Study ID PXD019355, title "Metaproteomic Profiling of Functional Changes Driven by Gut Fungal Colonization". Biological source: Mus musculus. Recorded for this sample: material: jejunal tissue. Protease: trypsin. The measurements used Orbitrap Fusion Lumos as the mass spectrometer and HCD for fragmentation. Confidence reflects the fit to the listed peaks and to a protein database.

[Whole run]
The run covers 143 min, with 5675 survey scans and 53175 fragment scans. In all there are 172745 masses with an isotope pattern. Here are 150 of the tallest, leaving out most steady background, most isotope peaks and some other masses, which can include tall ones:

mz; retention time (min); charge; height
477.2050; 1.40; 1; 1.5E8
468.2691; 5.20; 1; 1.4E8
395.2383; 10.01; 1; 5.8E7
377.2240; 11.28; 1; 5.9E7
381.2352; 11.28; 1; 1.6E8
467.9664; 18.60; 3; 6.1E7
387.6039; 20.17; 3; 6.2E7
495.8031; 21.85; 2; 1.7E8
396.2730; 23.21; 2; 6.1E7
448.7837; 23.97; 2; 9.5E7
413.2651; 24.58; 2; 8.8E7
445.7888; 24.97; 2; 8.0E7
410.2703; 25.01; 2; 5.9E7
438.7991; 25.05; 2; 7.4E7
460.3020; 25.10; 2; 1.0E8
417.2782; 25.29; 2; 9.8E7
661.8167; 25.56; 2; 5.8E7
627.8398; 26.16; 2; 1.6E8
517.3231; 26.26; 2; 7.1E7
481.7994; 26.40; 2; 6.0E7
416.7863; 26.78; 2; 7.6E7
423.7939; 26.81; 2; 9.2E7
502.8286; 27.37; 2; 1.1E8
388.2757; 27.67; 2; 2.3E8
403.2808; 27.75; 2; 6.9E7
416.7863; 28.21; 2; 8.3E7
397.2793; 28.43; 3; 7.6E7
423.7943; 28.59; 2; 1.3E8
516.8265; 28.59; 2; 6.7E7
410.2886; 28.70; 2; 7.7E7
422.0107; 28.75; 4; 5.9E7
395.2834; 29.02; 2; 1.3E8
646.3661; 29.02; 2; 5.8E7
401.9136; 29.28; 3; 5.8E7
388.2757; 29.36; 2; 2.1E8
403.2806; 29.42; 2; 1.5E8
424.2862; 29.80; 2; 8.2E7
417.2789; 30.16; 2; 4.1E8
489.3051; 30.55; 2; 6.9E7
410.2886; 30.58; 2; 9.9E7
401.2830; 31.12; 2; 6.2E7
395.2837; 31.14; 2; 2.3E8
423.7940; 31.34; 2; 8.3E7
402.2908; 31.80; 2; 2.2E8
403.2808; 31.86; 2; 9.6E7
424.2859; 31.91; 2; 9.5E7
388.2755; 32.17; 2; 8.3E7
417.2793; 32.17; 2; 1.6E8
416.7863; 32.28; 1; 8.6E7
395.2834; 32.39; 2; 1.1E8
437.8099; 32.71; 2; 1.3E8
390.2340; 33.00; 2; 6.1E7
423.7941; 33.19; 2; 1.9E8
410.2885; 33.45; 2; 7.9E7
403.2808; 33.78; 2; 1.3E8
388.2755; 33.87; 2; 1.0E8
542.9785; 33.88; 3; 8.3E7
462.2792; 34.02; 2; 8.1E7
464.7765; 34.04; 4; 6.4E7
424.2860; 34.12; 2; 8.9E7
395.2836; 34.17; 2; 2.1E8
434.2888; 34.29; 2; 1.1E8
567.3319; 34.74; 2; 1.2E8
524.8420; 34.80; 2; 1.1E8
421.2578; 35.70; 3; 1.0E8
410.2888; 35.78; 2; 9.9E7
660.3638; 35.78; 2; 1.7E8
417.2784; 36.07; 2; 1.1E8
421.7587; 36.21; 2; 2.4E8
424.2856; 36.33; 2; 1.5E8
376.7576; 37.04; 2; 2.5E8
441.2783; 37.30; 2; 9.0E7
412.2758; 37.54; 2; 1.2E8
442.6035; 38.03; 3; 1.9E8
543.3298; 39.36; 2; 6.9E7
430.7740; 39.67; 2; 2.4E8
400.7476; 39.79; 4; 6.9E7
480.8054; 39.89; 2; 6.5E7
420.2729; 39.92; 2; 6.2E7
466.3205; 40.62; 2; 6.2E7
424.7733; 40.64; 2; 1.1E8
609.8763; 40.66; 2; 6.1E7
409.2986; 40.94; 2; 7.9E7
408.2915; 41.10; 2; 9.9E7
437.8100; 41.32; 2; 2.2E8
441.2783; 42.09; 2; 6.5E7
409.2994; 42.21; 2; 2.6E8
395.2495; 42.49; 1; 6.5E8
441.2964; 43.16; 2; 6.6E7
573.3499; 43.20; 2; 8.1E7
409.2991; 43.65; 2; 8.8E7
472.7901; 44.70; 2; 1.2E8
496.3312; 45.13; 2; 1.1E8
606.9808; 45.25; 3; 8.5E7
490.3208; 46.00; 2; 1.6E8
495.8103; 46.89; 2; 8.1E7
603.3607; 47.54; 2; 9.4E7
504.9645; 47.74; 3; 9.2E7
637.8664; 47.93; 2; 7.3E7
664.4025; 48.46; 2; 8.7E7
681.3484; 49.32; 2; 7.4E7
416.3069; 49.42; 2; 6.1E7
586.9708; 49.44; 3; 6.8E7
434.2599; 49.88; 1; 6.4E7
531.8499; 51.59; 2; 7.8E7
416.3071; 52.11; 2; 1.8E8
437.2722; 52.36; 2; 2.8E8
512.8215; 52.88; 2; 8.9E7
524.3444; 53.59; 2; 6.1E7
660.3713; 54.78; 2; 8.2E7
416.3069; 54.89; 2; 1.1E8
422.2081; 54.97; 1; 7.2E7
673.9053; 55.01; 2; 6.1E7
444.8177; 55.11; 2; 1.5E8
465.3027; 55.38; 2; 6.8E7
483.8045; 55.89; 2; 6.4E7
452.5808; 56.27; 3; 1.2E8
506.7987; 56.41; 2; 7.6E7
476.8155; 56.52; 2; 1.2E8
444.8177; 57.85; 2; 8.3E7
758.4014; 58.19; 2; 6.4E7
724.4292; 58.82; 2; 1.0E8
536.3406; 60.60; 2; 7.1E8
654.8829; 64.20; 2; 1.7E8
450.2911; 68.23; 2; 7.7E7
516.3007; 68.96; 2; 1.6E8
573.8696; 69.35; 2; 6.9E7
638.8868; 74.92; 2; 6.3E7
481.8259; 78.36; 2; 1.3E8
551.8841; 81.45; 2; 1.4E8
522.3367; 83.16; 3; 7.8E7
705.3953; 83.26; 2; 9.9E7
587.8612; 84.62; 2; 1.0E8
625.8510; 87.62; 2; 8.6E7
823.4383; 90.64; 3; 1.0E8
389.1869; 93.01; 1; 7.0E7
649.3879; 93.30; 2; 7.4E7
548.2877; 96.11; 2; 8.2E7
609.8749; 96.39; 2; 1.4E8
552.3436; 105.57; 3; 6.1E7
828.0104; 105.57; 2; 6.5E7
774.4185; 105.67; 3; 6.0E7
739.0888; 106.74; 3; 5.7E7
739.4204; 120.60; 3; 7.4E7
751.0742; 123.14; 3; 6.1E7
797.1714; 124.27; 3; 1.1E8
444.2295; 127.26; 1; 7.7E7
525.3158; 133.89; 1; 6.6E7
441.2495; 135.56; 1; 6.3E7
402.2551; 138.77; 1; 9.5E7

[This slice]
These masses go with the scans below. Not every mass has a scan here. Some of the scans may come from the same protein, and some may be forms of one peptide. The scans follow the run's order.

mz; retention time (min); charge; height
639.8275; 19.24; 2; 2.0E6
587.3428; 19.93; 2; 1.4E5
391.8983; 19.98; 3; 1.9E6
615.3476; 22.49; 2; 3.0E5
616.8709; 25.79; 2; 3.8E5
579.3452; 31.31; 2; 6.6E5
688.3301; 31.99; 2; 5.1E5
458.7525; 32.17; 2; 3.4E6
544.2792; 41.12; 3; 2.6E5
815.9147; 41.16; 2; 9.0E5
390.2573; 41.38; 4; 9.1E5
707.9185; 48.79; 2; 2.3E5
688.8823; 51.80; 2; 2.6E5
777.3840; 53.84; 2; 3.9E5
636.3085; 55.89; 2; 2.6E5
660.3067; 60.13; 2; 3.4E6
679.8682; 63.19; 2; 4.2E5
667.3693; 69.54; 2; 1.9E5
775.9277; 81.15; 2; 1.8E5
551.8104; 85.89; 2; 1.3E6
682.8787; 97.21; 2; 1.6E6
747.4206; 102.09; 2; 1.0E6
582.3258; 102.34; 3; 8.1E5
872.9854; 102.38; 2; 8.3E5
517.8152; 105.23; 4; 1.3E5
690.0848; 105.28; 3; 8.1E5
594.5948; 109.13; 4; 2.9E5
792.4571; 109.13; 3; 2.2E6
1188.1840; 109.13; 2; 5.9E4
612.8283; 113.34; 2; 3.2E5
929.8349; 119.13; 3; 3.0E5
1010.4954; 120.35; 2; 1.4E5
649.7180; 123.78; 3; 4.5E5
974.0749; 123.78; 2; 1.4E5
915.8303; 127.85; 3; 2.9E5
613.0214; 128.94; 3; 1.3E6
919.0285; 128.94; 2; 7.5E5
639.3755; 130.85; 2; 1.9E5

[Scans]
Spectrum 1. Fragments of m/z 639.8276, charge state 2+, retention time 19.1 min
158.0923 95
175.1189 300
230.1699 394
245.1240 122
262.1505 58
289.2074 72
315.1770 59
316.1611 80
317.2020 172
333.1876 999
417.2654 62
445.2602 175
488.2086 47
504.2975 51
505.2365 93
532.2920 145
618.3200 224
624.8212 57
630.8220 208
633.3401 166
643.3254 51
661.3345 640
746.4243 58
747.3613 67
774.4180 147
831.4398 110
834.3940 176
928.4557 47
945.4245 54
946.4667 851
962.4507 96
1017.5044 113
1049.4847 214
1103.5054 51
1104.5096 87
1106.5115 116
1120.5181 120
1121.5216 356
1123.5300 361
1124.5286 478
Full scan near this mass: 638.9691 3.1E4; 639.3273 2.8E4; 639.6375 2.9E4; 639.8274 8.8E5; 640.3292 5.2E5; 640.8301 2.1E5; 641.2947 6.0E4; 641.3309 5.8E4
Top candidate: (tmt)-RC(cam)DIGDASR 80%
Protein: Terminal uridylyltransferase 4 (Tut4, B2RX14), if the peptide is right
Peak annotations: 175.1189 y1, 262.1505 y2, 333.1876 y3, 505.2365 y5, 618.3200 y6, 661.3345 b3, 774.4180 b4, 831.4398 b5, 946.4667 b6, 1017.5044 b7, 1104.5096 b8, 158.0923 y1-NH3, 245.1240 y2-NH3, 315.1770 y3-H2O, 316.1611 y3-NH3, 488.2086 y5-NH3, 643.3254 b3-H2O, 928.4557 b6-H2O, 633.3401 a3, 630.8220 p-H2O^2+, 230.1699 cleaved tag
Looks chimeric with: (tmt)-SQSETSTGPR [z=2] - 445.2602 b2, 532.2920 b3, 747.3613 y7, 834.3940 y8, 962.4507 y9

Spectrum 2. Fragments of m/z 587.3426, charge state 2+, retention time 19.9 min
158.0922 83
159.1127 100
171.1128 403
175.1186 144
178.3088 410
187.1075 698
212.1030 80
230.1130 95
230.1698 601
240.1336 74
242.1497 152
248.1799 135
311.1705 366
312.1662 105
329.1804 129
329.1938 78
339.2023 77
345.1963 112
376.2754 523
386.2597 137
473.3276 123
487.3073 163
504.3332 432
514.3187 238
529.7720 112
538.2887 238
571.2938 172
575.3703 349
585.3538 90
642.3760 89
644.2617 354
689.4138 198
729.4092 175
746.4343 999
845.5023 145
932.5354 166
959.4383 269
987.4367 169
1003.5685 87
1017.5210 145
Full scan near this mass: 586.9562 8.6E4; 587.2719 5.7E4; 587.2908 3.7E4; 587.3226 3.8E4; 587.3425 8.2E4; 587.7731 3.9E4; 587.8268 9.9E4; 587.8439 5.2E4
Top candidate: VAASVGNAQK(tmt) 99%
Protein: PDZ and LIM domain protein 1 (Pdlim1, O70400)
Peak annotations: 376.2754 y1, 504.3332 y2, 575.3703 y3, 689.4138 y4, 746.4343 y5, 845.5023 y6, 932.5354 y7, 1003.5685 y8, 171.1128 b2, 242.1497 b3, 329.1804 b4, 487.3073 y2-NH3, 729.4092 y5-NH3, 311.1705 b4-H2O, 159.1127 int SV-CO, 187.1075 int SV, 212.1030 int AAS-H2O, 230.1130 int AAS, 230.1698 cleaved tag

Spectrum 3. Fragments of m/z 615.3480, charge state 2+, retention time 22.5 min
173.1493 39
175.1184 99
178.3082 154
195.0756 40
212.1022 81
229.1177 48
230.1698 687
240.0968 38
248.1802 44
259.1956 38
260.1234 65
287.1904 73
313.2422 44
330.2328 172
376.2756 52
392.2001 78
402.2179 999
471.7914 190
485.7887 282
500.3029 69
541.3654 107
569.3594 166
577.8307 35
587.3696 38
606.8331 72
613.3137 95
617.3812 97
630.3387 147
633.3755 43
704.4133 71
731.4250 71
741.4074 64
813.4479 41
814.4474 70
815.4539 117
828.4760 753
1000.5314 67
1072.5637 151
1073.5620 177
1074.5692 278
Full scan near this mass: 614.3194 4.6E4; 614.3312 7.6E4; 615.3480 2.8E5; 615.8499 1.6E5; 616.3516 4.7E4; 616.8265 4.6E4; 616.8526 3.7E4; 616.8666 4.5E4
Top candidate: (tmt)-GDPNK(tmt)PSG 99%
Protein: PDZ and LIM domain protein 1 (Pdlim1, O70400)
Peak annotations: 260.1234 y3, 617.3812 y4, 731.4250 y5, 828.4760 y6, 287.1904 b1, 402.2179 b2, 613.3137 b4, 485.7887 b5^2+, 577.8307 b7^2+, 259.1956 a1, 606.8331 p-NH3^2+, 212.1022 int PN, 569.3594 int PNK(tmt), 230.1698 cleaved tag

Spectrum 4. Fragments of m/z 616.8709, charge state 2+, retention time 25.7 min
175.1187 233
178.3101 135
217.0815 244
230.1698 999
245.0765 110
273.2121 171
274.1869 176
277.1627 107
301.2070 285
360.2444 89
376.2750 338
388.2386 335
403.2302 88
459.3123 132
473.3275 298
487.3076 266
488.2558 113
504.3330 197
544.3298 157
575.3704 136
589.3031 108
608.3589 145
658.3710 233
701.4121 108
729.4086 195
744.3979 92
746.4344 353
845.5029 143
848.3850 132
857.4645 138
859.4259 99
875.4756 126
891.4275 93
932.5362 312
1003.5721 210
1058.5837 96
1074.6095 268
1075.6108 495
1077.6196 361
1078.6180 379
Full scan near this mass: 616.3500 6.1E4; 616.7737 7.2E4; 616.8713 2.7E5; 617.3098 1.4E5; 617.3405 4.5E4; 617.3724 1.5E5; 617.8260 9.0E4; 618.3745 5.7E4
Relative to scan 2, the neutral mass is about 59.06 Da heavier. Shared peaks include scan 2's y1, y2, y3, y5, y6 and y7. Moved by the same mass: scan 2's b3 to 301.2070 (b1 here), b4 to 388.2386 (b2 here).
Top candidate: (tmt)-ASVGNAQK(tmt) 99%
Protein: PDZ and LIM domain protein 1 (Pdlim1, O70400)
Peak annotations: 376.2750 y1, 504.3330 y2, 575.3704 y3, 746.4344 y5, 845.5029 y6, 932.5362 y7, 301.2070 b1, 388.2386 b2, 487.3076 b3, 544.3298 b4, 658.3710 b5, 729.4086 b6, 857.4645 b7, 273.2121 a1, 360.2444 a2, 459.3123 a3, 701.4121 a6, 608.3589 p-NH3^2+, 230.1698 cleaved tag

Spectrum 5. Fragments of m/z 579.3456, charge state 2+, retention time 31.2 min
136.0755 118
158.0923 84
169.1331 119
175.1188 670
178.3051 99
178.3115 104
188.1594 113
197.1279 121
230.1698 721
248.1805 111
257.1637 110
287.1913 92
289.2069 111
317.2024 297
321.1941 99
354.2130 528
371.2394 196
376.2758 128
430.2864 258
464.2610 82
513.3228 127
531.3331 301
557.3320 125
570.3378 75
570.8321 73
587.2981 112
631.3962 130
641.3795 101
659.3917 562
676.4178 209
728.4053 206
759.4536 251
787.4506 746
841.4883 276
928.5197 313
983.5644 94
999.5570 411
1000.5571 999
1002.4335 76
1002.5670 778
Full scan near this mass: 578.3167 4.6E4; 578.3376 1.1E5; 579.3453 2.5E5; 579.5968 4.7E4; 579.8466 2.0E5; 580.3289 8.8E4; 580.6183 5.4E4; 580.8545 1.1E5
Top candidate: (tmt)-SLTQQPVR 99%
Protein: Secernin-2 (Scrn2, Q8VCA8)
Peak annotations: 175.1188 y1, 371.2394 y3, 728.4053 y6, 841.4883 y7, 317.2024 b1, 430.2864 b2, 531.3331 b3, 659.3917 b4, 787.4506 b5, 983.5644 b7, 158.0923 y1-NH3, 257.1637 y2-NH3, 354.2130 y3-NH3, 513.3228 b3-H2O, 641.3795 b4-H2O, 289.2069 a1, 631.3962 a4, 759.4536 a5, 570.3378 p-H2O^2+, 570.8321 p-NH3^2+, 169.1331 int PV-CO, 197.1279 int PV, 230.1698 cleaved tag

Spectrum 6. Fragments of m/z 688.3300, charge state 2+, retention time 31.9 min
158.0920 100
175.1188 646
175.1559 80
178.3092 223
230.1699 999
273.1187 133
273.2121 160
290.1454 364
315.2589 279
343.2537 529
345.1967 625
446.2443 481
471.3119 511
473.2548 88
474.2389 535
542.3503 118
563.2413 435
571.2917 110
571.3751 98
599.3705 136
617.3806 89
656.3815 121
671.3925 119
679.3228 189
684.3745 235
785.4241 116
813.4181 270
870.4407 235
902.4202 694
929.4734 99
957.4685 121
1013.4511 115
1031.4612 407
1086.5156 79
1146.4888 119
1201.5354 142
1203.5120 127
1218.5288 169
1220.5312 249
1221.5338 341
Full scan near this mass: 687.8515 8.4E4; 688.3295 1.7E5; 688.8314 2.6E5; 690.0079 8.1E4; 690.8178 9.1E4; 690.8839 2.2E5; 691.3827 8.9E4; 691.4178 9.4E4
Top candidate: (tmt)-DEPLEGSEDR 99%
Protein: Heterogeneous nuclear ribonucleoprotein K (Hnrnpk, P61979)
Peak annotations: 175.1188 y1, 290.1454 y2, 563.2413 y5, 902.4202 y8, 1031.4612 y9, 345.1967 b1, 474.2389 b2, 571.2917 b3, 684.3745 b4, 813.4181 b5, 870.4407 b6, 957.4685 b7, 1086.5156 b8, 1201.5354 b9, 158.0920 y1-NH3, 273.1187 y2-NH3, 1013.4511 y9-H2O, 446.2443 a2, 656.3815 a4, 785.4241 a5, 929.4734 a7, 679.3228 p-H2O^2+, 230.1699 cleaved tag

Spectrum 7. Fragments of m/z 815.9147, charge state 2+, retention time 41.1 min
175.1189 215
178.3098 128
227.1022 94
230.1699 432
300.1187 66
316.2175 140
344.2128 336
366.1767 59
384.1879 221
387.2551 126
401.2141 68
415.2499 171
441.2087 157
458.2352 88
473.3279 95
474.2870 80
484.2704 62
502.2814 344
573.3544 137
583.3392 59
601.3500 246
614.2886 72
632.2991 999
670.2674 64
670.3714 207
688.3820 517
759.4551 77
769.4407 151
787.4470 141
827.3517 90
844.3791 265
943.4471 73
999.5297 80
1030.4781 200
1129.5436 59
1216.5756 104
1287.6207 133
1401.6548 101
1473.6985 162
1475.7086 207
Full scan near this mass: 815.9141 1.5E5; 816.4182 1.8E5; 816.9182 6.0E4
Top candidate: (tmt)-NASVSVPDSSGPER 99%
Protein: Heterogeneous nuclear ribonucleoprotein K (Hnrnpk, P61979)
Peak annotations: 175.1189 y1, 401.2141 y3, 458.2352 y4, 632.2991 y6, 844.3791 y8, 943.4471 y9, 1030.4781 y10, 1129.5436 y11, 1216.5756 y12, 1287.6207 y13, 344.2128 b1, 415.2499 b2, 502.2814 b3, 601.3500 b4, 688.3820 b5, 787.4470 b6, 999.5297 b8, 384.1879 y3-NH3, 441.2087 y4-NH3, 614.2886 y6-H2O, 827.3517 y8-NH3, 484.2704 b3-H2O, 583.3392 b4-H2O, 670.3714 b5-H2O, 769.4407 b6-H2O, 316.2175 a1, 387.2551 a2, 474.2870 a3, 573.3544 a4, 759.4551 a6, 227.1022 int PE, 300.1187 int PDS, 230.1699 cleaved tag

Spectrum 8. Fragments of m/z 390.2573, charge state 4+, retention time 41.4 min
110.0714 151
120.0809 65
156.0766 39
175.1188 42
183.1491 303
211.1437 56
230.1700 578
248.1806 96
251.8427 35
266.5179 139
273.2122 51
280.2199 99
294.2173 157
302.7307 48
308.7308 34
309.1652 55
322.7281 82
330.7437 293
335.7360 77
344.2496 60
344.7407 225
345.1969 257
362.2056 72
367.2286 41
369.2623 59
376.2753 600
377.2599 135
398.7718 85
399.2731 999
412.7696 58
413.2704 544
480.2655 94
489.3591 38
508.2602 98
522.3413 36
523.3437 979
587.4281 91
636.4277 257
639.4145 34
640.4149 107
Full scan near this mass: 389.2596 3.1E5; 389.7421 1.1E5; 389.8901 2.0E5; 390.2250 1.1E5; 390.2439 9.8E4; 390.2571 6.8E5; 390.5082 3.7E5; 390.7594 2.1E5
Top candidate: (tmt)-K(tmt)THPLFK(tmt) 99%
Protein: Cytochrome b (Mt-Cyb, P00158)
Peak annotations: 376.2753 y1, 523.3437 y2, 636.4277 y3, 587.4281 b1, 294.2173 b1^2+, 344.7407 b2^2+, 413.2704 b3^2+, 335.7360 b2-H2O^2+, 183.1491 int PL-CO, 211.1437 int PL, 110.0714 immonium H, 120.0809 immonium F, 230.1700 cleaved tag

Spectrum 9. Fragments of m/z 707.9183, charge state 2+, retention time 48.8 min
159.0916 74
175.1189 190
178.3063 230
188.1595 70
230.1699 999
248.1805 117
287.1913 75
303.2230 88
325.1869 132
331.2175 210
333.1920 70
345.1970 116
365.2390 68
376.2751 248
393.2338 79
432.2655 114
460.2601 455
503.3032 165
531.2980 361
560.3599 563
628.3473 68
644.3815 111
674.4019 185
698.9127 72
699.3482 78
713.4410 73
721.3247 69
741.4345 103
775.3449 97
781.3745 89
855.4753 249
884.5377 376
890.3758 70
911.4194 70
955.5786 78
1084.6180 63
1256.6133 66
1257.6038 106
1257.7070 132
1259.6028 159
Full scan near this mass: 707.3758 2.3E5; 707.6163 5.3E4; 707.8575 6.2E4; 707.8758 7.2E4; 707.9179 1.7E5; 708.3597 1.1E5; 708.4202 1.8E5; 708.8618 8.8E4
Top candidate: (tmt)-TEAPLNPSK(tmt) 99%
Protein: Beta-centractin (Actr1b, Q8R5C5)
Peak annotations: 376.2751 y1, 560.3599 y3, 674.4019 y4, 884.5377 y6, 955.5786 y7, 1084.6180 y8, 331.2175 b1, 460.2601 b2, 531.2980 b3, 628.3473 b4, 741.4345 b5, 855.4753 b6, 303.2230 a1, 432.2655 a2, 503.3032 a3, 713.4410 a5, 698.9127 p-H2O^2+, 325.1869 int PLN, 230.1699 cleaved tag

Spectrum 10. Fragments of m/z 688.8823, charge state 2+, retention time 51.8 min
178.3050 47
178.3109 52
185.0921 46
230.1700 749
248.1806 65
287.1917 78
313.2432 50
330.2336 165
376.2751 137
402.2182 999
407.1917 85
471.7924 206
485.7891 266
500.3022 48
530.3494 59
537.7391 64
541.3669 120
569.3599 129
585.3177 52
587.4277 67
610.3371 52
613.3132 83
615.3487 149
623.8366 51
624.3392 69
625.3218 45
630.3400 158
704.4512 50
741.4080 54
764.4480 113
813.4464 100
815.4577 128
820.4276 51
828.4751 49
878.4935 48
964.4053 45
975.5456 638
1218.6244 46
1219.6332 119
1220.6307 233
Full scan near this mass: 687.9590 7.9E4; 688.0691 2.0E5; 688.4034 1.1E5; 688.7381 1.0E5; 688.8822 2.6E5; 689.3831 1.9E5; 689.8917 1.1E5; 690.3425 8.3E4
Against scan 3, this peptide measures about 147.07 Da heavier. Shared peaks include scan 3's b1, b2, b4 and b5^2+. Shifted by that mass: scan 3's y3 to 407.1917 (y4 here), y4 to 764.4480 (y5 here), y5 to 878.4935 (y6 here), y6 to 975.5456 (y7 here).
Top candidate: (tmt)-GDPNK(tmt)PSGF 99%
Protein: PDZ and LIM domain protein 1 (Pdlim1, O70400)
Peak annotations: 407.1917 y4, 764.4480 y5, 878.4935 y6, 975.5456 y7, 287.1917 b1, 402.2182 b2, 613.3132 b4, 485.7891 b5^2+, 585.3177 a4, 185.0921 int PS, 569.3599 int PNK(tmt), 230.1700 cleaved tag

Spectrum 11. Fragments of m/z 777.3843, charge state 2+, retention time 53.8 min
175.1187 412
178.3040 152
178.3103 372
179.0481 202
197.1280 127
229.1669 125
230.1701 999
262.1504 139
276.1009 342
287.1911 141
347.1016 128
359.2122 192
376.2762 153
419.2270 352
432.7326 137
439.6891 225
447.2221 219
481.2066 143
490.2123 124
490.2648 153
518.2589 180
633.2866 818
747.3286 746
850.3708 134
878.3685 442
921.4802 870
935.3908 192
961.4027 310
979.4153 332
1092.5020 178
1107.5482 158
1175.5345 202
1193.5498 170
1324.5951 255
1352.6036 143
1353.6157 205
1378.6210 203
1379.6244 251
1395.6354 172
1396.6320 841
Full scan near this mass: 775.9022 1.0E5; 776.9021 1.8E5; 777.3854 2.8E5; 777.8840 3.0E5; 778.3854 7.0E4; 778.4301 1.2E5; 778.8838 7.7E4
Top candidate: (tmt)-GC(cam)ADNMTLTVSR 99%
Protein: PDZ and LIM domain protein 1 (Pdlim1, O70400)
Peak annotations: 175.1187 y1, 262.1504 y2, 921.4802 y8, 1107.5482 y10, 287.1911 b1, 447.2221 b2, 518.2589 b3, 633.2866 b4, 747.3286 b5, 878.3685 b6, 979.4153 b7, 1092.5020 b8, 1193.5498 b9, 961.4027 b7-H2O, 1175.5345 b9-H2O, 419.2270 a2, 490.2648 a3, 850.3708 a6, 347.1016 int C(cam)AD, 230.1701 cleaved tag

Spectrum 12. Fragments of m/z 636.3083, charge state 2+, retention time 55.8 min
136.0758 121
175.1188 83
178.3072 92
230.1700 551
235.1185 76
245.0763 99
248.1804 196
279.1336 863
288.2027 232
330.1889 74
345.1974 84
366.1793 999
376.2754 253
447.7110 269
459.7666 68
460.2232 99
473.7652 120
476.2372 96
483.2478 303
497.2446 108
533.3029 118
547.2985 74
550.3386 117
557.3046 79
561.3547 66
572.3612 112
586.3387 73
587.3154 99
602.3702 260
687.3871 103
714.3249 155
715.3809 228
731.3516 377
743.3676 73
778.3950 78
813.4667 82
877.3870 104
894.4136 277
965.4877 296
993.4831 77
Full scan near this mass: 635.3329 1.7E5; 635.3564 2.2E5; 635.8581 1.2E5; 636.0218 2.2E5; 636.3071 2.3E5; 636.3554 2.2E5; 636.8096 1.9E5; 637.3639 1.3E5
Top candidate: (tmt)-DRDDYVPY 85%
Protein: Tropomodulin-3 (Tmod3, Q9JHJ0)
Peak annotations: 279.1336 y2, 345.1974 b1, 731.3516 b4, 366.1793 b4^2+, 894.4136 b5, 447.7110 b5^2+, 993.4831 b6, 497.2446 b6^2+, 714.3249 b4-NH3, 877.3870 b5-NH3, 965.4877 a6, 136.0758 immonium Y, 230.1700 cleaved tag

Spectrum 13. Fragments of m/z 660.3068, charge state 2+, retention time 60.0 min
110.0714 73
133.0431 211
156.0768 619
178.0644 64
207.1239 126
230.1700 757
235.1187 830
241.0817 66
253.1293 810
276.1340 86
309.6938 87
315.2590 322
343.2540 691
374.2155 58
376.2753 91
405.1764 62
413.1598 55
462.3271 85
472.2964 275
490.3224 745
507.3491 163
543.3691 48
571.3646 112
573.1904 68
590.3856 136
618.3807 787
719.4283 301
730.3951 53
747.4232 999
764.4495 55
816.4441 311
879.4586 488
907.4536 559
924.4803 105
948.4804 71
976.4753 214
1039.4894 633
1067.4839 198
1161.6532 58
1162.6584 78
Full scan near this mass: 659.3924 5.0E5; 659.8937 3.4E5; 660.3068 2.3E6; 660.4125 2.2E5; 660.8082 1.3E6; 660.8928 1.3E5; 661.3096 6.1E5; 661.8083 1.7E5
Top candidate: (tmt)-LFQEC(cam)C(cam)PH 99%
Protein: Heterogeneous nuclear ribonucleoprotein K (Hnrnpk, P61979)
Peak annotations: 156.0768 y1, 253.1293 y2, 413.1598 y3, 573.1904 y4, 343.2540 b1, 490.3224 b2, 618.3807 b3, 747.4232 b4, 907.4536 b5, 1067.4839 b6, 235.1187 y2-H2O, 730.3951 b4-NH3, 315.2590 a1, 462.3271 a2, 590.3856 a3, 719.4283 a4, 879.4586 a5, 1039.4894 a6, 276.1340 int FQ, 405.1764 int FQE, 110.0714 immonium H, 133.0431 immonium C(cam), 230.1700 cleaved tag

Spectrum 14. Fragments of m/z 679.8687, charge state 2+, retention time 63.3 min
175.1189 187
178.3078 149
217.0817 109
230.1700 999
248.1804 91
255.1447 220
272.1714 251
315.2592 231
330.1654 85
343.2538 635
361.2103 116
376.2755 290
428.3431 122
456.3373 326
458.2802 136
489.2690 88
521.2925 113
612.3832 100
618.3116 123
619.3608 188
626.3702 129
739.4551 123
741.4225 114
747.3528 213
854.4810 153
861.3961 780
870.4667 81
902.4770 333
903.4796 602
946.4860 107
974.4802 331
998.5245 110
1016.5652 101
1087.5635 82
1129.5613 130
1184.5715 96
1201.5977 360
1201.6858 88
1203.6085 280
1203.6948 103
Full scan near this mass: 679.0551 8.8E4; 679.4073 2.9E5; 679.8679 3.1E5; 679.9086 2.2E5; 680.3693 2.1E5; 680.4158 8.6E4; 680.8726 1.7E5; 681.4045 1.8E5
Top candidate: (tmt)-MQEENIIPR 99%
Protein: Leucine-rich PPR motif-containing protein, mitochondrial (Lrpprc, Q6PB66)
Peak annotations: 175.1189 y1, 272.1714 y2, 612.3832 y5, 741.4225 y6, 870.4667 y7, 998.5245 y8, 361.2103 b1, 489.2690 b2, 618.3116 b3, 747.3528 b4, 861.3961 b5, 974.4802 b6, 1087.5635 b7, 255.1447 y2-NH3, 946.4860 a6, 230.1700 cleaved tag

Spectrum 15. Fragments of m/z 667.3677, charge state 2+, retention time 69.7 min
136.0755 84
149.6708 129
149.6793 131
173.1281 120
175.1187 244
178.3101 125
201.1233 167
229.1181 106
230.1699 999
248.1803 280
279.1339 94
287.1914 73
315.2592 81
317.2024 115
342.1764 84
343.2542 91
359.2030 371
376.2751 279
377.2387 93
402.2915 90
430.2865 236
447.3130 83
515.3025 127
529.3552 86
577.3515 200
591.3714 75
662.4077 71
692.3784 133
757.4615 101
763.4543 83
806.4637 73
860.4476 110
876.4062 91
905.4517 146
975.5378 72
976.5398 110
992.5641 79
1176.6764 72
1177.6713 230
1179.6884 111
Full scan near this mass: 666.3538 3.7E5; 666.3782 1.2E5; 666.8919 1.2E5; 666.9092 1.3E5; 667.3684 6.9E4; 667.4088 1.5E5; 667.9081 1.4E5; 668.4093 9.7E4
Top candidate: (tmt)-FLTATPDPSR 99%
Protein: Secernin-2 (Scrn2, Q8VCA8)
Peak annotations: 175.1187 y1, 359.2030 y3, 377.2387 b1, 591.3714 b3, 662.4077 b4, 763.4543 b5, 975.5378 b7, 342.1764 y3-NH3, 230.1699 cleaved tag

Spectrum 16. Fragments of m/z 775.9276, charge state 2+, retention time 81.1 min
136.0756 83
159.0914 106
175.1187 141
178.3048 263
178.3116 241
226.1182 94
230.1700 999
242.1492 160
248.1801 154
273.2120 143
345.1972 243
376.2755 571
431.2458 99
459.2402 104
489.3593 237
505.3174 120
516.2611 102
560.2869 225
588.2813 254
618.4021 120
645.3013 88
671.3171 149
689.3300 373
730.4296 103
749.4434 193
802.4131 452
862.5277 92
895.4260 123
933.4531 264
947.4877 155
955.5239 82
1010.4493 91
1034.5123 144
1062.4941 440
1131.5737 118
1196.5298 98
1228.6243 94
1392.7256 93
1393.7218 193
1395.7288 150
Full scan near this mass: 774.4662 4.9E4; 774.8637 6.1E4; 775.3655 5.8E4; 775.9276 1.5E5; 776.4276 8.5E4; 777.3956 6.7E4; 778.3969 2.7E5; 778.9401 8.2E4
Top candidate: (tmt)-DNETLMELK(tmt) 99%
Protein: Tropomodulin-3 (Tmod3, Q9JHJ0)
Peak annotations: 376.2755 y1, 489.3593 y2, 618.4021 y3, 749.4434 y4, 862.5277 y5, 345.1972 b1, 459.2402 b2, 588.2813 b3, 689.3300 b4, 802.4131 b5, 933.4531 b6, 1062.4941 b7, 671.3171 b4-H2O, 431.2458 a2, 560.2869 a3, 230.1700 cleaved tag

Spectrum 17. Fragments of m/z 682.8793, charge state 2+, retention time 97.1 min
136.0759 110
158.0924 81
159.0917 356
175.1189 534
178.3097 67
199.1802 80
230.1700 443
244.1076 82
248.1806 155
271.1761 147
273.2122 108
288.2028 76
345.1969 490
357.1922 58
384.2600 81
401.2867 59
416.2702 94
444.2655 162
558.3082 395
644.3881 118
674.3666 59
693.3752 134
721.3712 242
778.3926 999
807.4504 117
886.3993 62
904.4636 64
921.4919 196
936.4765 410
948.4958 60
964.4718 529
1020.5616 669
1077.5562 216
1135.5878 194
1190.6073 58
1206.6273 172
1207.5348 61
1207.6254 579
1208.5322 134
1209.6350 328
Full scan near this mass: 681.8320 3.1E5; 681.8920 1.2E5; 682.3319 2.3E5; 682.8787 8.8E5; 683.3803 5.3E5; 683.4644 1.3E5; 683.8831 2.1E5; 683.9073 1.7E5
Top candidate: (tmt)-DVNYGWLIR 99%
Protein: Cytochrome b (Mt-Cyb, P00158)
Peak annotations: 175.1189 y1, 288.2028 y2, 401.2867 y3, 644.3881 y5, 807.4504 y6, 921.4919 y7, 1020.5616 y8, 345.1969 b1, 444.2655 b2, 558.3082 b3, 721.3712 b4, 778.3926 b5, 964.4718 b6, 1077.5562 b7, 158.0924 y1-NH3, 271.1761 y2-NH3, 384.2600 y3-NH3, 904.4636 y7-NH3, 416.2702 a2, 693.3752 a4, 936.4765 a6, 674.3666 p-NH3^2+, 244.1076 int GW, 357.1922 int GWL, 136.0759 immonium Y, 159.0917 immonium W, 230.1700 cleaved tag

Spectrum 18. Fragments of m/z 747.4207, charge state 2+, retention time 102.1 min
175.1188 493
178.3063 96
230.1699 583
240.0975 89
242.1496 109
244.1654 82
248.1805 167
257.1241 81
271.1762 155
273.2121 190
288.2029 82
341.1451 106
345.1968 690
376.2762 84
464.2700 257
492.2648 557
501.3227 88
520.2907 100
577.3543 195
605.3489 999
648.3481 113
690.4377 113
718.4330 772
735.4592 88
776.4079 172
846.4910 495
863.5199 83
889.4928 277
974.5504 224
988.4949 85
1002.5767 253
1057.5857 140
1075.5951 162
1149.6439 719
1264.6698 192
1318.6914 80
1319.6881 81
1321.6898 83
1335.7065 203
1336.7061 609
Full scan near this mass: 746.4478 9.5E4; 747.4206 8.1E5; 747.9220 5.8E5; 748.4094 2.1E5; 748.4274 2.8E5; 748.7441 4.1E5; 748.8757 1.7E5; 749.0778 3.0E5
Top candidate: (tmt)-DFLLQQTMLR 99%
Protein: Lactoylglutathione lyase (Glo1, Q9CPU0)
Peak annotations: 175.1188 y1, 288.2029 y2, 520.2907 y4, 648.3481 y5, 776.4079 y6, 889.4928 y7, 1002.5767 y8, 1149.6439 y9, 345.1968 b1, 492.2648 b2, 605.3489 b3, 718.4330 b4, 846.4910 b5, 974.5504 b6, 1075.5951 b7, 271.1762 y2-NH3, 1057.5857 b7-H2O, 464.2700 a2, 577.3543 a3, 690.4377 a4, 242.1496 int LQ, 257.1241 int QQ, 230.1699 cleaved tag

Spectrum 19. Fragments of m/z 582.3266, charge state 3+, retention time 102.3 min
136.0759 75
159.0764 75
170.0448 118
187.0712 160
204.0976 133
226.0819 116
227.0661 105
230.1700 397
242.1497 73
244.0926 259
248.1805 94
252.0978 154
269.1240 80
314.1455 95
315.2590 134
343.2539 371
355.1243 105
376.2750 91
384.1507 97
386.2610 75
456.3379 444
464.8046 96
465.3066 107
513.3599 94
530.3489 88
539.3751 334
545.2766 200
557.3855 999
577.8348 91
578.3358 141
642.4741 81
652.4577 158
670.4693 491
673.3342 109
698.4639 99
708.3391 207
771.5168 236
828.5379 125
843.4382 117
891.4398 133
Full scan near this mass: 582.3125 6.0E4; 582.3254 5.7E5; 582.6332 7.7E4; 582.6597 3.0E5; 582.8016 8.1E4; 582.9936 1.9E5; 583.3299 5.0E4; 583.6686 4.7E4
Top candidate: (tmt)-IITITGTQDQIQNA 99%
Protein: Heterogeneous nuclear ribonucleoprotein K (Hnrnpk, P61979)
Peak annotations: 204.0976 y2, 343.2539 b1, 456.3379 b2, 557.3855 b3, 670.4693 b4, 771.5168 b5, 828.5379 b6, 187.0712 y2-NH3, 314.1455 y3-H2O, 539.3751 b3-H2O, 652.4577 b4-H2O, 315.2590 a1, 642.4741 a4, 159.0764 int TG, 242.1497 int QI, 244.0926 int QD, 230.1700 cleaved tag

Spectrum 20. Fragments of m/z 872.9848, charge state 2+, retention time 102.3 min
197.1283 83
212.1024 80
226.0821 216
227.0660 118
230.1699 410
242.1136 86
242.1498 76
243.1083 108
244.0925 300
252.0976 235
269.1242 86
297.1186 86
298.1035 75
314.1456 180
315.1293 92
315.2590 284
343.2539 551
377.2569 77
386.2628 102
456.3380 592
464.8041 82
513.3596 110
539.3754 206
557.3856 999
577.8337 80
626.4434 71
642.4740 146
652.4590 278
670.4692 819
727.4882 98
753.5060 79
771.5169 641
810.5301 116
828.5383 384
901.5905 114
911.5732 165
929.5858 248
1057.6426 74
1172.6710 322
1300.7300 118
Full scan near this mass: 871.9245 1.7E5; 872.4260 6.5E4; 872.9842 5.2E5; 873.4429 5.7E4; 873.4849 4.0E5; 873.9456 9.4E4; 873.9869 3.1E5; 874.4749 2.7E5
The same neutral mass as scan 19, at another charge and at about the same time. The peaks in common include scan 19's b1, b2, b3, b4, b5 and b6.
Top candidate: (tmt)-IITITGTQDQIQNA 99%
Protein: Heterogeneous nuclear ribonucleoprotein K (Hnrnpk, P61979)
Peak annotations: 343.2539 b1, 456.3380 b2, 557.3856 b3, 670.4692 b4, 771.5169 b5, 828.5383 b6, 929.5858 b7, 1057.6426 b8, 1172.6710 b9, 1300.7300 b10, 314.1456 y3-H2O, 315.1293 y3-NH3, 539.3754 b3-H2O, 652.4590 b4-H2O, 753.5060 b5-H2O, 810.5301 b6-H2O, 911.5732 b7-H2O, 315.2590 a1, 642.4740 a4, 901.5905 a7, 242.1498 int QI, 243.1083 int QN, 244.0925 int QD, 230.1699 cleaved tag

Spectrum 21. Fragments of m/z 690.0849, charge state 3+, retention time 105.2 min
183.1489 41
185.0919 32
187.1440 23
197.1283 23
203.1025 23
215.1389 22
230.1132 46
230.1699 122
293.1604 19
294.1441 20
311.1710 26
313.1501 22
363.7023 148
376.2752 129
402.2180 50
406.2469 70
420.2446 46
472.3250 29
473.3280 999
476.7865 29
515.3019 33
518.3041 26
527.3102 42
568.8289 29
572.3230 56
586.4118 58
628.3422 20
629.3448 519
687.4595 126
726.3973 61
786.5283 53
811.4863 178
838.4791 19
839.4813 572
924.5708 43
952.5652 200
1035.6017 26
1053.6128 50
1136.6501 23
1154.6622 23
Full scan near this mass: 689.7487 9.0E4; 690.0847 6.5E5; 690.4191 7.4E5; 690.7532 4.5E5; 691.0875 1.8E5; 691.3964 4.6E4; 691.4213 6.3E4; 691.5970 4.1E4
Top candidate: (tmt)-GDLGGPIITTQVTIPK(tmt) 99%
Protein: Heterogeneous nuclear ribonucleoprotein K (Hnrnpk, P61979)
Peak annotations: 376.2752 y1, 473.3280 y2, 586.4118 y3, 687.4595 y4, 786.5283 y5, 402.2180 b2, 515.3019 b3, 572.3230 b4, 629.3448 b5, 726.3973 b6, 839.4813 b7, 952.5652 b8, 1053.6128 b9, 1154.6622 b10, 1035.6017 b9-H2O, 1136.6501 b10-H2O, 811.4863 a7, 924.5708 a8, 185.0919 int TT-H2O, 187.1440 int IT-CO, 197.1283 int IT-H2O, 203.1025 int TT, 215.1389 int IT, 230.1132 int TQ, 230.1699 cleaved tag

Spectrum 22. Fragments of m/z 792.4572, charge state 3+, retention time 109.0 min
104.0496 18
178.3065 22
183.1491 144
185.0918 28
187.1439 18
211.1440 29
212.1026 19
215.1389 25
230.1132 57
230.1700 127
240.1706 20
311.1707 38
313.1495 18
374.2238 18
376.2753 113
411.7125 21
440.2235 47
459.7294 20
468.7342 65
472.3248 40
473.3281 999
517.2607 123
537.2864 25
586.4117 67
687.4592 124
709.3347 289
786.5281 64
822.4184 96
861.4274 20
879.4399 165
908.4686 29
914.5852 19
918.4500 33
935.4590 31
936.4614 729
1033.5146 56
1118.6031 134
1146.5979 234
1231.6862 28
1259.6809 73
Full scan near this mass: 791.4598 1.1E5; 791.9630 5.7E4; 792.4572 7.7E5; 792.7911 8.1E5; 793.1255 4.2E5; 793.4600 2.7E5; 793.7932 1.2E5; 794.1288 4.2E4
Relative to scan 21, the neutral mass is about 307.12 Da heavier. Recurring here: scan 21's y1, y2, y3, y4 and y5. Shifted by that mass: scan 21's b2 to 709.3347 (b5 here), b3 to 822.4184 (b6 here), b4 to 879.4399 (b7 here), b5 to 936.4614 (b8 here), b6 to 1033.5146 (b9 here).
Top candidate: (tmt)-GSYGDLGGPIITTQVTIPK(tmt) 99%
Protein: Heterogeneous nuclear ribonucleoprotein K (Hnrnpk, P61979)
Peak annotations: 376.2753 y1, 473.3281 y2, 586.4117 y3, 687.4592 y4, 786.5281 y5, 914.5852 y6, 374.2238 b2, 537.2864 b3, 709.3347 b5, 822.4184 b6, 879.4399 b7, 936.4614 b8, 1033.5146 b9, 1146.5979 b10, 1259.6809 b11, 861.4274 b7-H2O, 918.4500 b8-H2O, 908.4686 a8, 1118.6031 a10, 1231.6862 a11, 183.1491 int PI-CO, 187.1439 int IT-CO, 211.1440 int PI, 212.1026 int GGP, 215.1389 int IT, 230.1132 int TQ, 230.1700 cleaved tag

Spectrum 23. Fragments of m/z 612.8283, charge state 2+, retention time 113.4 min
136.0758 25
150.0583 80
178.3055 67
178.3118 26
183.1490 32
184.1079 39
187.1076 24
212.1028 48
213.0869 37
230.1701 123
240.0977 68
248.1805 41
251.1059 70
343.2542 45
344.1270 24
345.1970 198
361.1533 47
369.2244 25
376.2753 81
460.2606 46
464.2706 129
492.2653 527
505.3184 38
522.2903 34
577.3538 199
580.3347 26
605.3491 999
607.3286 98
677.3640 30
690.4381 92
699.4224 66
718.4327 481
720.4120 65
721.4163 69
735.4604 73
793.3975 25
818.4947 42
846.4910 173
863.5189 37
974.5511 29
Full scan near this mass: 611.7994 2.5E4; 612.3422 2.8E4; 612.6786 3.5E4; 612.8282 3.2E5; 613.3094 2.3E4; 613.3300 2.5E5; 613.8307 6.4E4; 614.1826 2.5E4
Compared with scan 18, this peptide measures about 269.18 Da lighter. Recurring here: scan 18's b1, b2, b3, b4, b5 and b6. Moved by the same mass: scan 18's y4 to 251.1059 (y2 here).
Top candidate: (tmt)-DFLLQQTM 99%
Protein: Lactoylglutathione lyase (Glo1, Q9CPU0)
Peak annotations: 150.0583 y1, 251.1059 y2, 345.1970 b1, 492.2653 b2, 605.3491 b3, 718.4327 b4, 846.4910 b5, 974.5511 b6, 361.1533 y3-H2O, 464.2706 a2, 577.3538 a3, 690.4381 a4, 818.4947 a5, 230.1701 cleaved tag

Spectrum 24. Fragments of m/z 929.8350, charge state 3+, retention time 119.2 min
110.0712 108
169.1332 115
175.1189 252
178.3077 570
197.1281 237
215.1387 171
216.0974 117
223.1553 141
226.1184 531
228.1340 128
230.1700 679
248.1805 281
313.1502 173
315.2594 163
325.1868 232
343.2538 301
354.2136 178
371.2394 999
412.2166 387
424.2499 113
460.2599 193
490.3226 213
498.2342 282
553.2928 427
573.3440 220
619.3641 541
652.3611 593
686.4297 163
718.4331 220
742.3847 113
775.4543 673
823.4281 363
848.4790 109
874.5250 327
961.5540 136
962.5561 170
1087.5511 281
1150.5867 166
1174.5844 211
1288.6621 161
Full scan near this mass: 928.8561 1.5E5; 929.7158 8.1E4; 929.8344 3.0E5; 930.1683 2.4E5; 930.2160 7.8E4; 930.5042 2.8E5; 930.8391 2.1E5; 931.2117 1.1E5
Top candidate: (tmt)-IFEVGVSQSPQVLSPTFGAQDPVR 99%
Protein: Secernin-2 (Scrn2, Q8VCA8)
Peak annotations: 175.1189 y1, 371.2394 y3, 742.3847 y7, 1087.5511 y10, 1174.5844 y11, 343.2538 b1, 490.3226 b2, 619.3641 b3, 718.4331 b4, 775.4543 b5, 874.5250 b6, 961.5540 b7, 354.2136 y3-NH3, 315.2594 a1, 169.1332 int PV-CO, 197.1281 int PV, 216.0974 int SQ, 226.1184 int PQ, 228.1340 int QV, 313.1502 int QSP, 325.1868 int PQV, 412.2166 int SPQV, 230.1700 cleaved tag

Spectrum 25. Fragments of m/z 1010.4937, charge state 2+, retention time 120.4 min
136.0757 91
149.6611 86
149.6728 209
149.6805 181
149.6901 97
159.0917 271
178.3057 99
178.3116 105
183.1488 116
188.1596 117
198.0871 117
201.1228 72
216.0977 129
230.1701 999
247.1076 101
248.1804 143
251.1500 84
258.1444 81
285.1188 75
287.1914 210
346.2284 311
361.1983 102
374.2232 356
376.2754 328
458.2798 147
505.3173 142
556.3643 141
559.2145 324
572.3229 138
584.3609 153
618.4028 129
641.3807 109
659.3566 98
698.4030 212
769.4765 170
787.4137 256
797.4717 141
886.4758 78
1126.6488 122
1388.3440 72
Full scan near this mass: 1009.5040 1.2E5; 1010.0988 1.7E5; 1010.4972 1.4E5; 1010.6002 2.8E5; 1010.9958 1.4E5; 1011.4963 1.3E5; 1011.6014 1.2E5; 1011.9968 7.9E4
Top candidate: none found

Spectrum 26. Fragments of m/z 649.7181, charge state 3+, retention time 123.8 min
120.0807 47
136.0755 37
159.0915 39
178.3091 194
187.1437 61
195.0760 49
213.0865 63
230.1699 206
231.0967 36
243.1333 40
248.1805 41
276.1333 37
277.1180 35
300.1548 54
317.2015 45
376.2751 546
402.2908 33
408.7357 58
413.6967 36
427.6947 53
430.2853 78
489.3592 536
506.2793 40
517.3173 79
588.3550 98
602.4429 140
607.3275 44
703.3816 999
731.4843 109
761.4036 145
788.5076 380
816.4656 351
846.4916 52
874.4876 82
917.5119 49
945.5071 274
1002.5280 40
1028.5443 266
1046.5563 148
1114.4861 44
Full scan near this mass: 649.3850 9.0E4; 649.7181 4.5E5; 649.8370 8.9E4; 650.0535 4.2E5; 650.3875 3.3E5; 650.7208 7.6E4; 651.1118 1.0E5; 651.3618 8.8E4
Top candidate: (tmt)-SISADIETIGEILK(tmt) 99%
Protein: Heterogeneous nuclear ribonucleoprotein K (Hnrnpk, P61979)
Peak annotations: 376.2751 y1, 489.3592 y2, 602.4429 y3, 731.4843 y4, 788.5076 y5, 317.2015 b1, 430.2853 b2, 517.3173 b3, 588.3550 b4, 703.3816 b5, 816.4656 b6, 945.5071 b7, 1046.5563 b8, 1028.5443 b8-H2O, 402.2908 a2, 917.5119 a7, 213.0865 int ET-H2O, 231.0967 int ET, 243.1333 int IE, 300.1548 int ADI, 230.1699 cleaved tag

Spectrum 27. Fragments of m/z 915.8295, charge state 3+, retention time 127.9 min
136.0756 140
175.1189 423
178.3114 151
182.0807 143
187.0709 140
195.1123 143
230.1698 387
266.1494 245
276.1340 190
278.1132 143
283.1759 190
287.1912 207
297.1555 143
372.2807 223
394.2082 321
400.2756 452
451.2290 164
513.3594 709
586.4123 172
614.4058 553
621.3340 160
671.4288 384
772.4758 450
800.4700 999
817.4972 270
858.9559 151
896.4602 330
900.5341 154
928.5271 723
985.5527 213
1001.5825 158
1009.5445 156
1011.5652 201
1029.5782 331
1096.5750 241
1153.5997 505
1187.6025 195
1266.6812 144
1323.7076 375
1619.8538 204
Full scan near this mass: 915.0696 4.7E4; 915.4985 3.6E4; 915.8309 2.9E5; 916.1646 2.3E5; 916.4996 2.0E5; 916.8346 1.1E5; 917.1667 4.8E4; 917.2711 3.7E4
Top candidate: (tmt)-GLLTGEQTPPAQGLGSLFQAFVER 99%
Protein: Secernin-2 (Scrn2, Q8VCA8)
Peak annotations: 175.1189 y1, 621.3340 y5, 896.4602 y7, 1009.5445 y8, 1096.5750 y9, 1153.5997 y10, 1266.6812 y11, 1323.7076 y12, 1619.8538 y15, 858.9559 y16^2+, 287.1912 b1, 400.2756 b2, 513.3594 b3, 614.4058 b4, 671.4288 b5, 800.4700 b6, 928.5271 b7, 1029.5782 b8, 1011.5652 b8-H2O, 372.2807 a2, 586.4123 a4, 772.4758 a6, 900.5341 a7, 1001.5825 a8, 187.0709 int GE, 195.1123 int PP, 266.1494 int PPA, 276.1340 int FQ, 297.1555 int PAQ, 394.2082 int PPAQ, 451.2290 int PPAQG, 230.1698 cleaved tag

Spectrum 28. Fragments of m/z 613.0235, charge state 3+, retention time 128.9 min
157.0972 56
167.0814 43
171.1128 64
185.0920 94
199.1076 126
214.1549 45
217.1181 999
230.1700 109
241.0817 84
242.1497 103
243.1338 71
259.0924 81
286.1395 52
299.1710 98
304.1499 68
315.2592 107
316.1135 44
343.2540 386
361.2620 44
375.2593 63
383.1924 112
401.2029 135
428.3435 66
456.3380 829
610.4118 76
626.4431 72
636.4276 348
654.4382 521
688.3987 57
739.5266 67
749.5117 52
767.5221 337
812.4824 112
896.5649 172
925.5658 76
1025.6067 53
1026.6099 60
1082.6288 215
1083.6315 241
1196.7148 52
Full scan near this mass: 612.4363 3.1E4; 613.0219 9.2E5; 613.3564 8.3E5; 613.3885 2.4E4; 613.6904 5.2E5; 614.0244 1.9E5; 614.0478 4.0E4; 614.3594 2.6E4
Top candidate: (tmt)-IIPTLEEGLQLPSPT 99%
Protein: Heterogeneous nuclear ribonucleoprotein K (Hnrnpk, P61979)
Peak annotations: 217.1181 y2, 304.1499 y3, 401.2029 y4, 343.2540 b1, 456.3380 b2, 654.4382 b4, 767.5221 b5, 896.5649 b6, 1025.6067 b7, 1082.6288 b8, 199.1076 y2-H2O, 286.1395 y3-H2O, 383.1924 y4-H2O, 636.4276 b4-H2O, 749.5117 b5-H2O, 315.2592 a1, 428.3435 a2, 626.4431 a4, 739.5266 a5, 157.0972 int PS-CO, 167.0814 int PS-H2O, 171.1128 int GL, 185.0920 int PS, 214.1549 int LQ-CO, 241.0817 int EE-H2O, 242.1497 int LQ, 243.1338 int LE, 259.0924 int EE, 299.1710 int GLQ, 316.1135 int EEG, 230.1700 cleaved tag, 1026.6099 b7 isotope, 1083.6315 b8 isotope

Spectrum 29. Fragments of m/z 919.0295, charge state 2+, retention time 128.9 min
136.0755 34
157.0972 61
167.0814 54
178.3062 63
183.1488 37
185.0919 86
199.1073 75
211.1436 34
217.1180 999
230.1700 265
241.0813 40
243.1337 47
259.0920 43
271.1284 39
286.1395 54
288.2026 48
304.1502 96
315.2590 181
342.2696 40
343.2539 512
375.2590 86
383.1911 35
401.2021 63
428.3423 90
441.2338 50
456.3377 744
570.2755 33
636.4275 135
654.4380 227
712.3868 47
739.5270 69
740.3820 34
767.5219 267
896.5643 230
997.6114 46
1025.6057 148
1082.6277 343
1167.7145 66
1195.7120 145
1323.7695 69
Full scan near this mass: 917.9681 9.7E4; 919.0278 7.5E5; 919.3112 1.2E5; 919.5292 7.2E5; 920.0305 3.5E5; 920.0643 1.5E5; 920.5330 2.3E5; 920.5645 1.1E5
The same neutral mass as scan 28, in a different charge state and at about the same time. Recurring here: that scan's b4, b5, b6, b7, b8, y2, y3 and y4.
Top candidate: (tmt)-IIPTLEEGLQLPSPT 99%
Protein: Heterogeneous nuclear ribonucleoprotein K (Hnrnpk, P61979)
Peak annotations: 217.1180 y2, 304.1502 y3, 401.2021 y4, 343.2539 b1, 456.3377 b2, 654.4380 b4, 767.5219 b5, 896.5643 b6, 1025.6057 b7, 1082.6277 b8, 1195.7120 b9, 1323.7695 b10, 199.1073 y2-H2O, 286.1395 y3-H2O, 383.1911 y4-H2O, 636.4275 b4-H2O, 315.2590 a1, 428.3423 a2, 739.5270 a5, 997.6114 a7, 1167.7145 a9, 157.0972 int PS-CO, 167.0814 int PS-H2O, 183.1488 int IP-CO, 185.0919 int PS, 211.1436 int IP, 241.0813 int EE-H2O, 243.1337 int LE, 259.0920 int EE, 441.2338 int PTLE, 570.2755 int PTLEE, 230.1700 cleaved tag

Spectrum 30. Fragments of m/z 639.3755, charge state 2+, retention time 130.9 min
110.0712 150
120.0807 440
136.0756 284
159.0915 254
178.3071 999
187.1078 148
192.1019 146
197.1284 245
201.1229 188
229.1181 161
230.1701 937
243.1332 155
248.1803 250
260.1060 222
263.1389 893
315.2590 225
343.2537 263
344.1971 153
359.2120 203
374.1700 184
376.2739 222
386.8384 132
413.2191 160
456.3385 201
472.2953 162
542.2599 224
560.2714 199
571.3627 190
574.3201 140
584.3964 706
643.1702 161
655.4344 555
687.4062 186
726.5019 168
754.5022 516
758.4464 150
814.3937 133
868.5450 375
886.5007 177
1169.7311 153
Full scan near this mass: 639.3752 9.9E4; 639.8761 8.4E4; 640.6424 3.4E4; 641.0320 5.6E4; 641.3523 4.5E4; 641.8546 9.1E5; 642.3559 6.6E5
Top candidate: (tmt)-ILQAVNFPF 99%
Protein: cAMP-dependent protein kinase catalytic subunit alpha (Prkaca, P05132)
Peak annotations: 263.1389 y2, 343.2537 b1, 456.3385 b2, 584.3964 b3, 655.4344 b4, 754.5022 b5, 868.5450 b6, 315.2590 a1, 120.0807 immonium F, 230.1701 cleaved tag

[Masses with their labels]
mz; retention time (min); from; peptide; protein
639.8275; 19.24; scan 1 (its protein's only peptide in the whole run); (tmt)-RC(cam)DIGDASR (uncertain); Tut4, if the peptide is right (rests on one peptide)
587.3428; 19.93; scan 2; VAASVGNAQK(tmt); Pdlim1
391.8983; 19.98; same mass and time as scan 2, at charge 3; VAASVGNAQK(tmt); Pdlim1
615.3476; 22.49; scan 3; (tmt)-GDPNK(tmt)PSG; Pdlim1
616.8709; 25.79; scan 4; (tmt)-ASVGNAQK(tmt); Pdlim1
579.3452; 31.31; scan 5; (tmt)-SLTQQPVR; Scrn2
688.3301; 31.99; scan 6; (tmt)-DEPLEGSEDR; Hnrnpk
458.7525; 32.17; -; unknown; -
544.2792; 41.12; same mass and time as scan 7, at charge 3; (tmt)-NASVSVPDSSGPER; Hnrnpk
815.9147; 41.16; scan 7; (tmt)-NASVSVPDSSGPER; Hnrnpk
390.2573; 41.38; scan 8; (tmt)-K(tmt)THPLFK(tmt); Mt-Cyb
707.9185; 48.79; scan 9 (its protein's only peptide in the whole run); (tmt)-TEAPLNPSK(tmt); Actr1b (rests on one peptide)
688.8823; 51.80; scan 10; (tmt)-GDPNK(tmt)PSGF; Pdlim1
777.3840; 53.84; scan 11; (tmt)-GC(cam)ADNMTLTVSR; Pdlim1
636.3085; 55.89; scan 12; (tmt)-DRDDYVPY; Tmod3
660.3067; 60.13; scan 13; (tmt)-LFQEC(cam)C(cam)PH; Hnrnpk
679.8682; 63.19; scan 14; (tmt)-MQEENIIPR; Lrpprc
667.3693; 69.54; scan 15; (tmt)-FLTATPDPSR; Scrn2
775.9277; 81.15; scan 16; (tmt)-DNETLMELK(tmt); Tmod3
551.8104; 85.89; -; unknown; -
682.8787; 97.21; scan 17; (tmt)-DVNYGWLIR; Mt-Cyb
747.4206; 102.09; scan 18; (tmt)-DFLLQQTMLR; Glo1
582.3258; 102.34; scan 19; (tmt)-IITITGTQDQIQNA; Hnrnpk
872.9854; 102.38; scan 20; (tmt)-IITITGTQDQIQNA; Hnrnpk
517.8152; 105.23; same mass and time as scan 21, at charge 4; (tmt)-GDLGGPIITTQVTIPK(tmt); Hnrnpk
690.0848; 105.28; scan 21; (tmt)-GDLGGPIITTQVTIPK(tmt); Hnrnpk
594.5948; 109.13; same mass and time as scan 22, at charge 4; (tmt)-GSYGDLGGPIITTQVTIPK(tmt); Hnrnpk
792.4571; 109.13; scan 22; (tmt)-GSYGDLGGPIITTQVTIPK(tmt); Hnrnpk
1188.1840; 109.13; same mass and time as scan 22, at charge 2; (tmt)-GSYGDLGGPIITTQVTIPK(tmt); Hnrnpk
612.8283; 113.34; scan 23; (tmt)-DFLLQQTM; Glo1
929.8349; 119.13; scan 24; (tmt)-IFEVGVSQSPQVLSPTFGAQDPVR; Scrn2
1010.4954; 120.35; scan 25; unknown; -
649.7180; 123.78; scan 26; (tmt)-SISADIETIGEILK(tmt); Hnrnpk
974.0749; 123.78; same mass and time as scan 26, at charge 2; (tmt)-SISADIETIGEILK(tmt); Hnrnpk
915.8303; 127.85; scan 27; (tmt)-GLLTGEQTPPAQGLGSLFQAFVER; Scrn2
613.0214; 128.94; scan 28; (tmt)-IIPTLEEGLQLPSPT; Hnrnpk
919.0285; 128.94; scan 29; (tmt)-IIPTLEEGLQLPSPT; Hnrnpk
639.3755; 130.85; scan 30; (tmt)-ILQAVNFPF; Prkaca

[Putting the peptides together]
- Scans 2, 3, 4, 10 and 11: 5 peptides of PDZ and LIM domain protein 1 (Pdlim1, O70400). These scans cover residues 72-83, 227-235 and 245-254 of its 327 residues.
- Scans 5, 15, 24 and 27: 4 peptides of Secernin-2 (Scrn2, Q8VCA8). These scans cover residues 231-238, 304-313, 320-343 and 396-419 of its 425 residues.
- Scans 6, 7, 13, 19, 20, 21, 22, 26, 28 and 29: 8 peptides of Heterogeneous nuclear ribonucleoprotein K (Hnrnpk, P61979). These scans cover residues 73-86, 89-102, 104-118, 180-187, 378-396 and 424-447 of its 463 residues.
- Scans 8 and 17: 2 peptides of Cytochrome b (Mt-Cyb, P00158). These scans cover residues 6-12 and 72-80 of its 381 residues.
- Scans 12 and 16: 2 peptides of Tropomodulin-3 (Tmod3, Q9JHJ0). These scans cover residues 82-89 and 281-289 of its 352 residues.
- Scans 18 and 23: 2 peptides of Lactoylglutathione lyase (Glo1, Q9CPU0). These scans cover residues 29-38 of its 184 residues.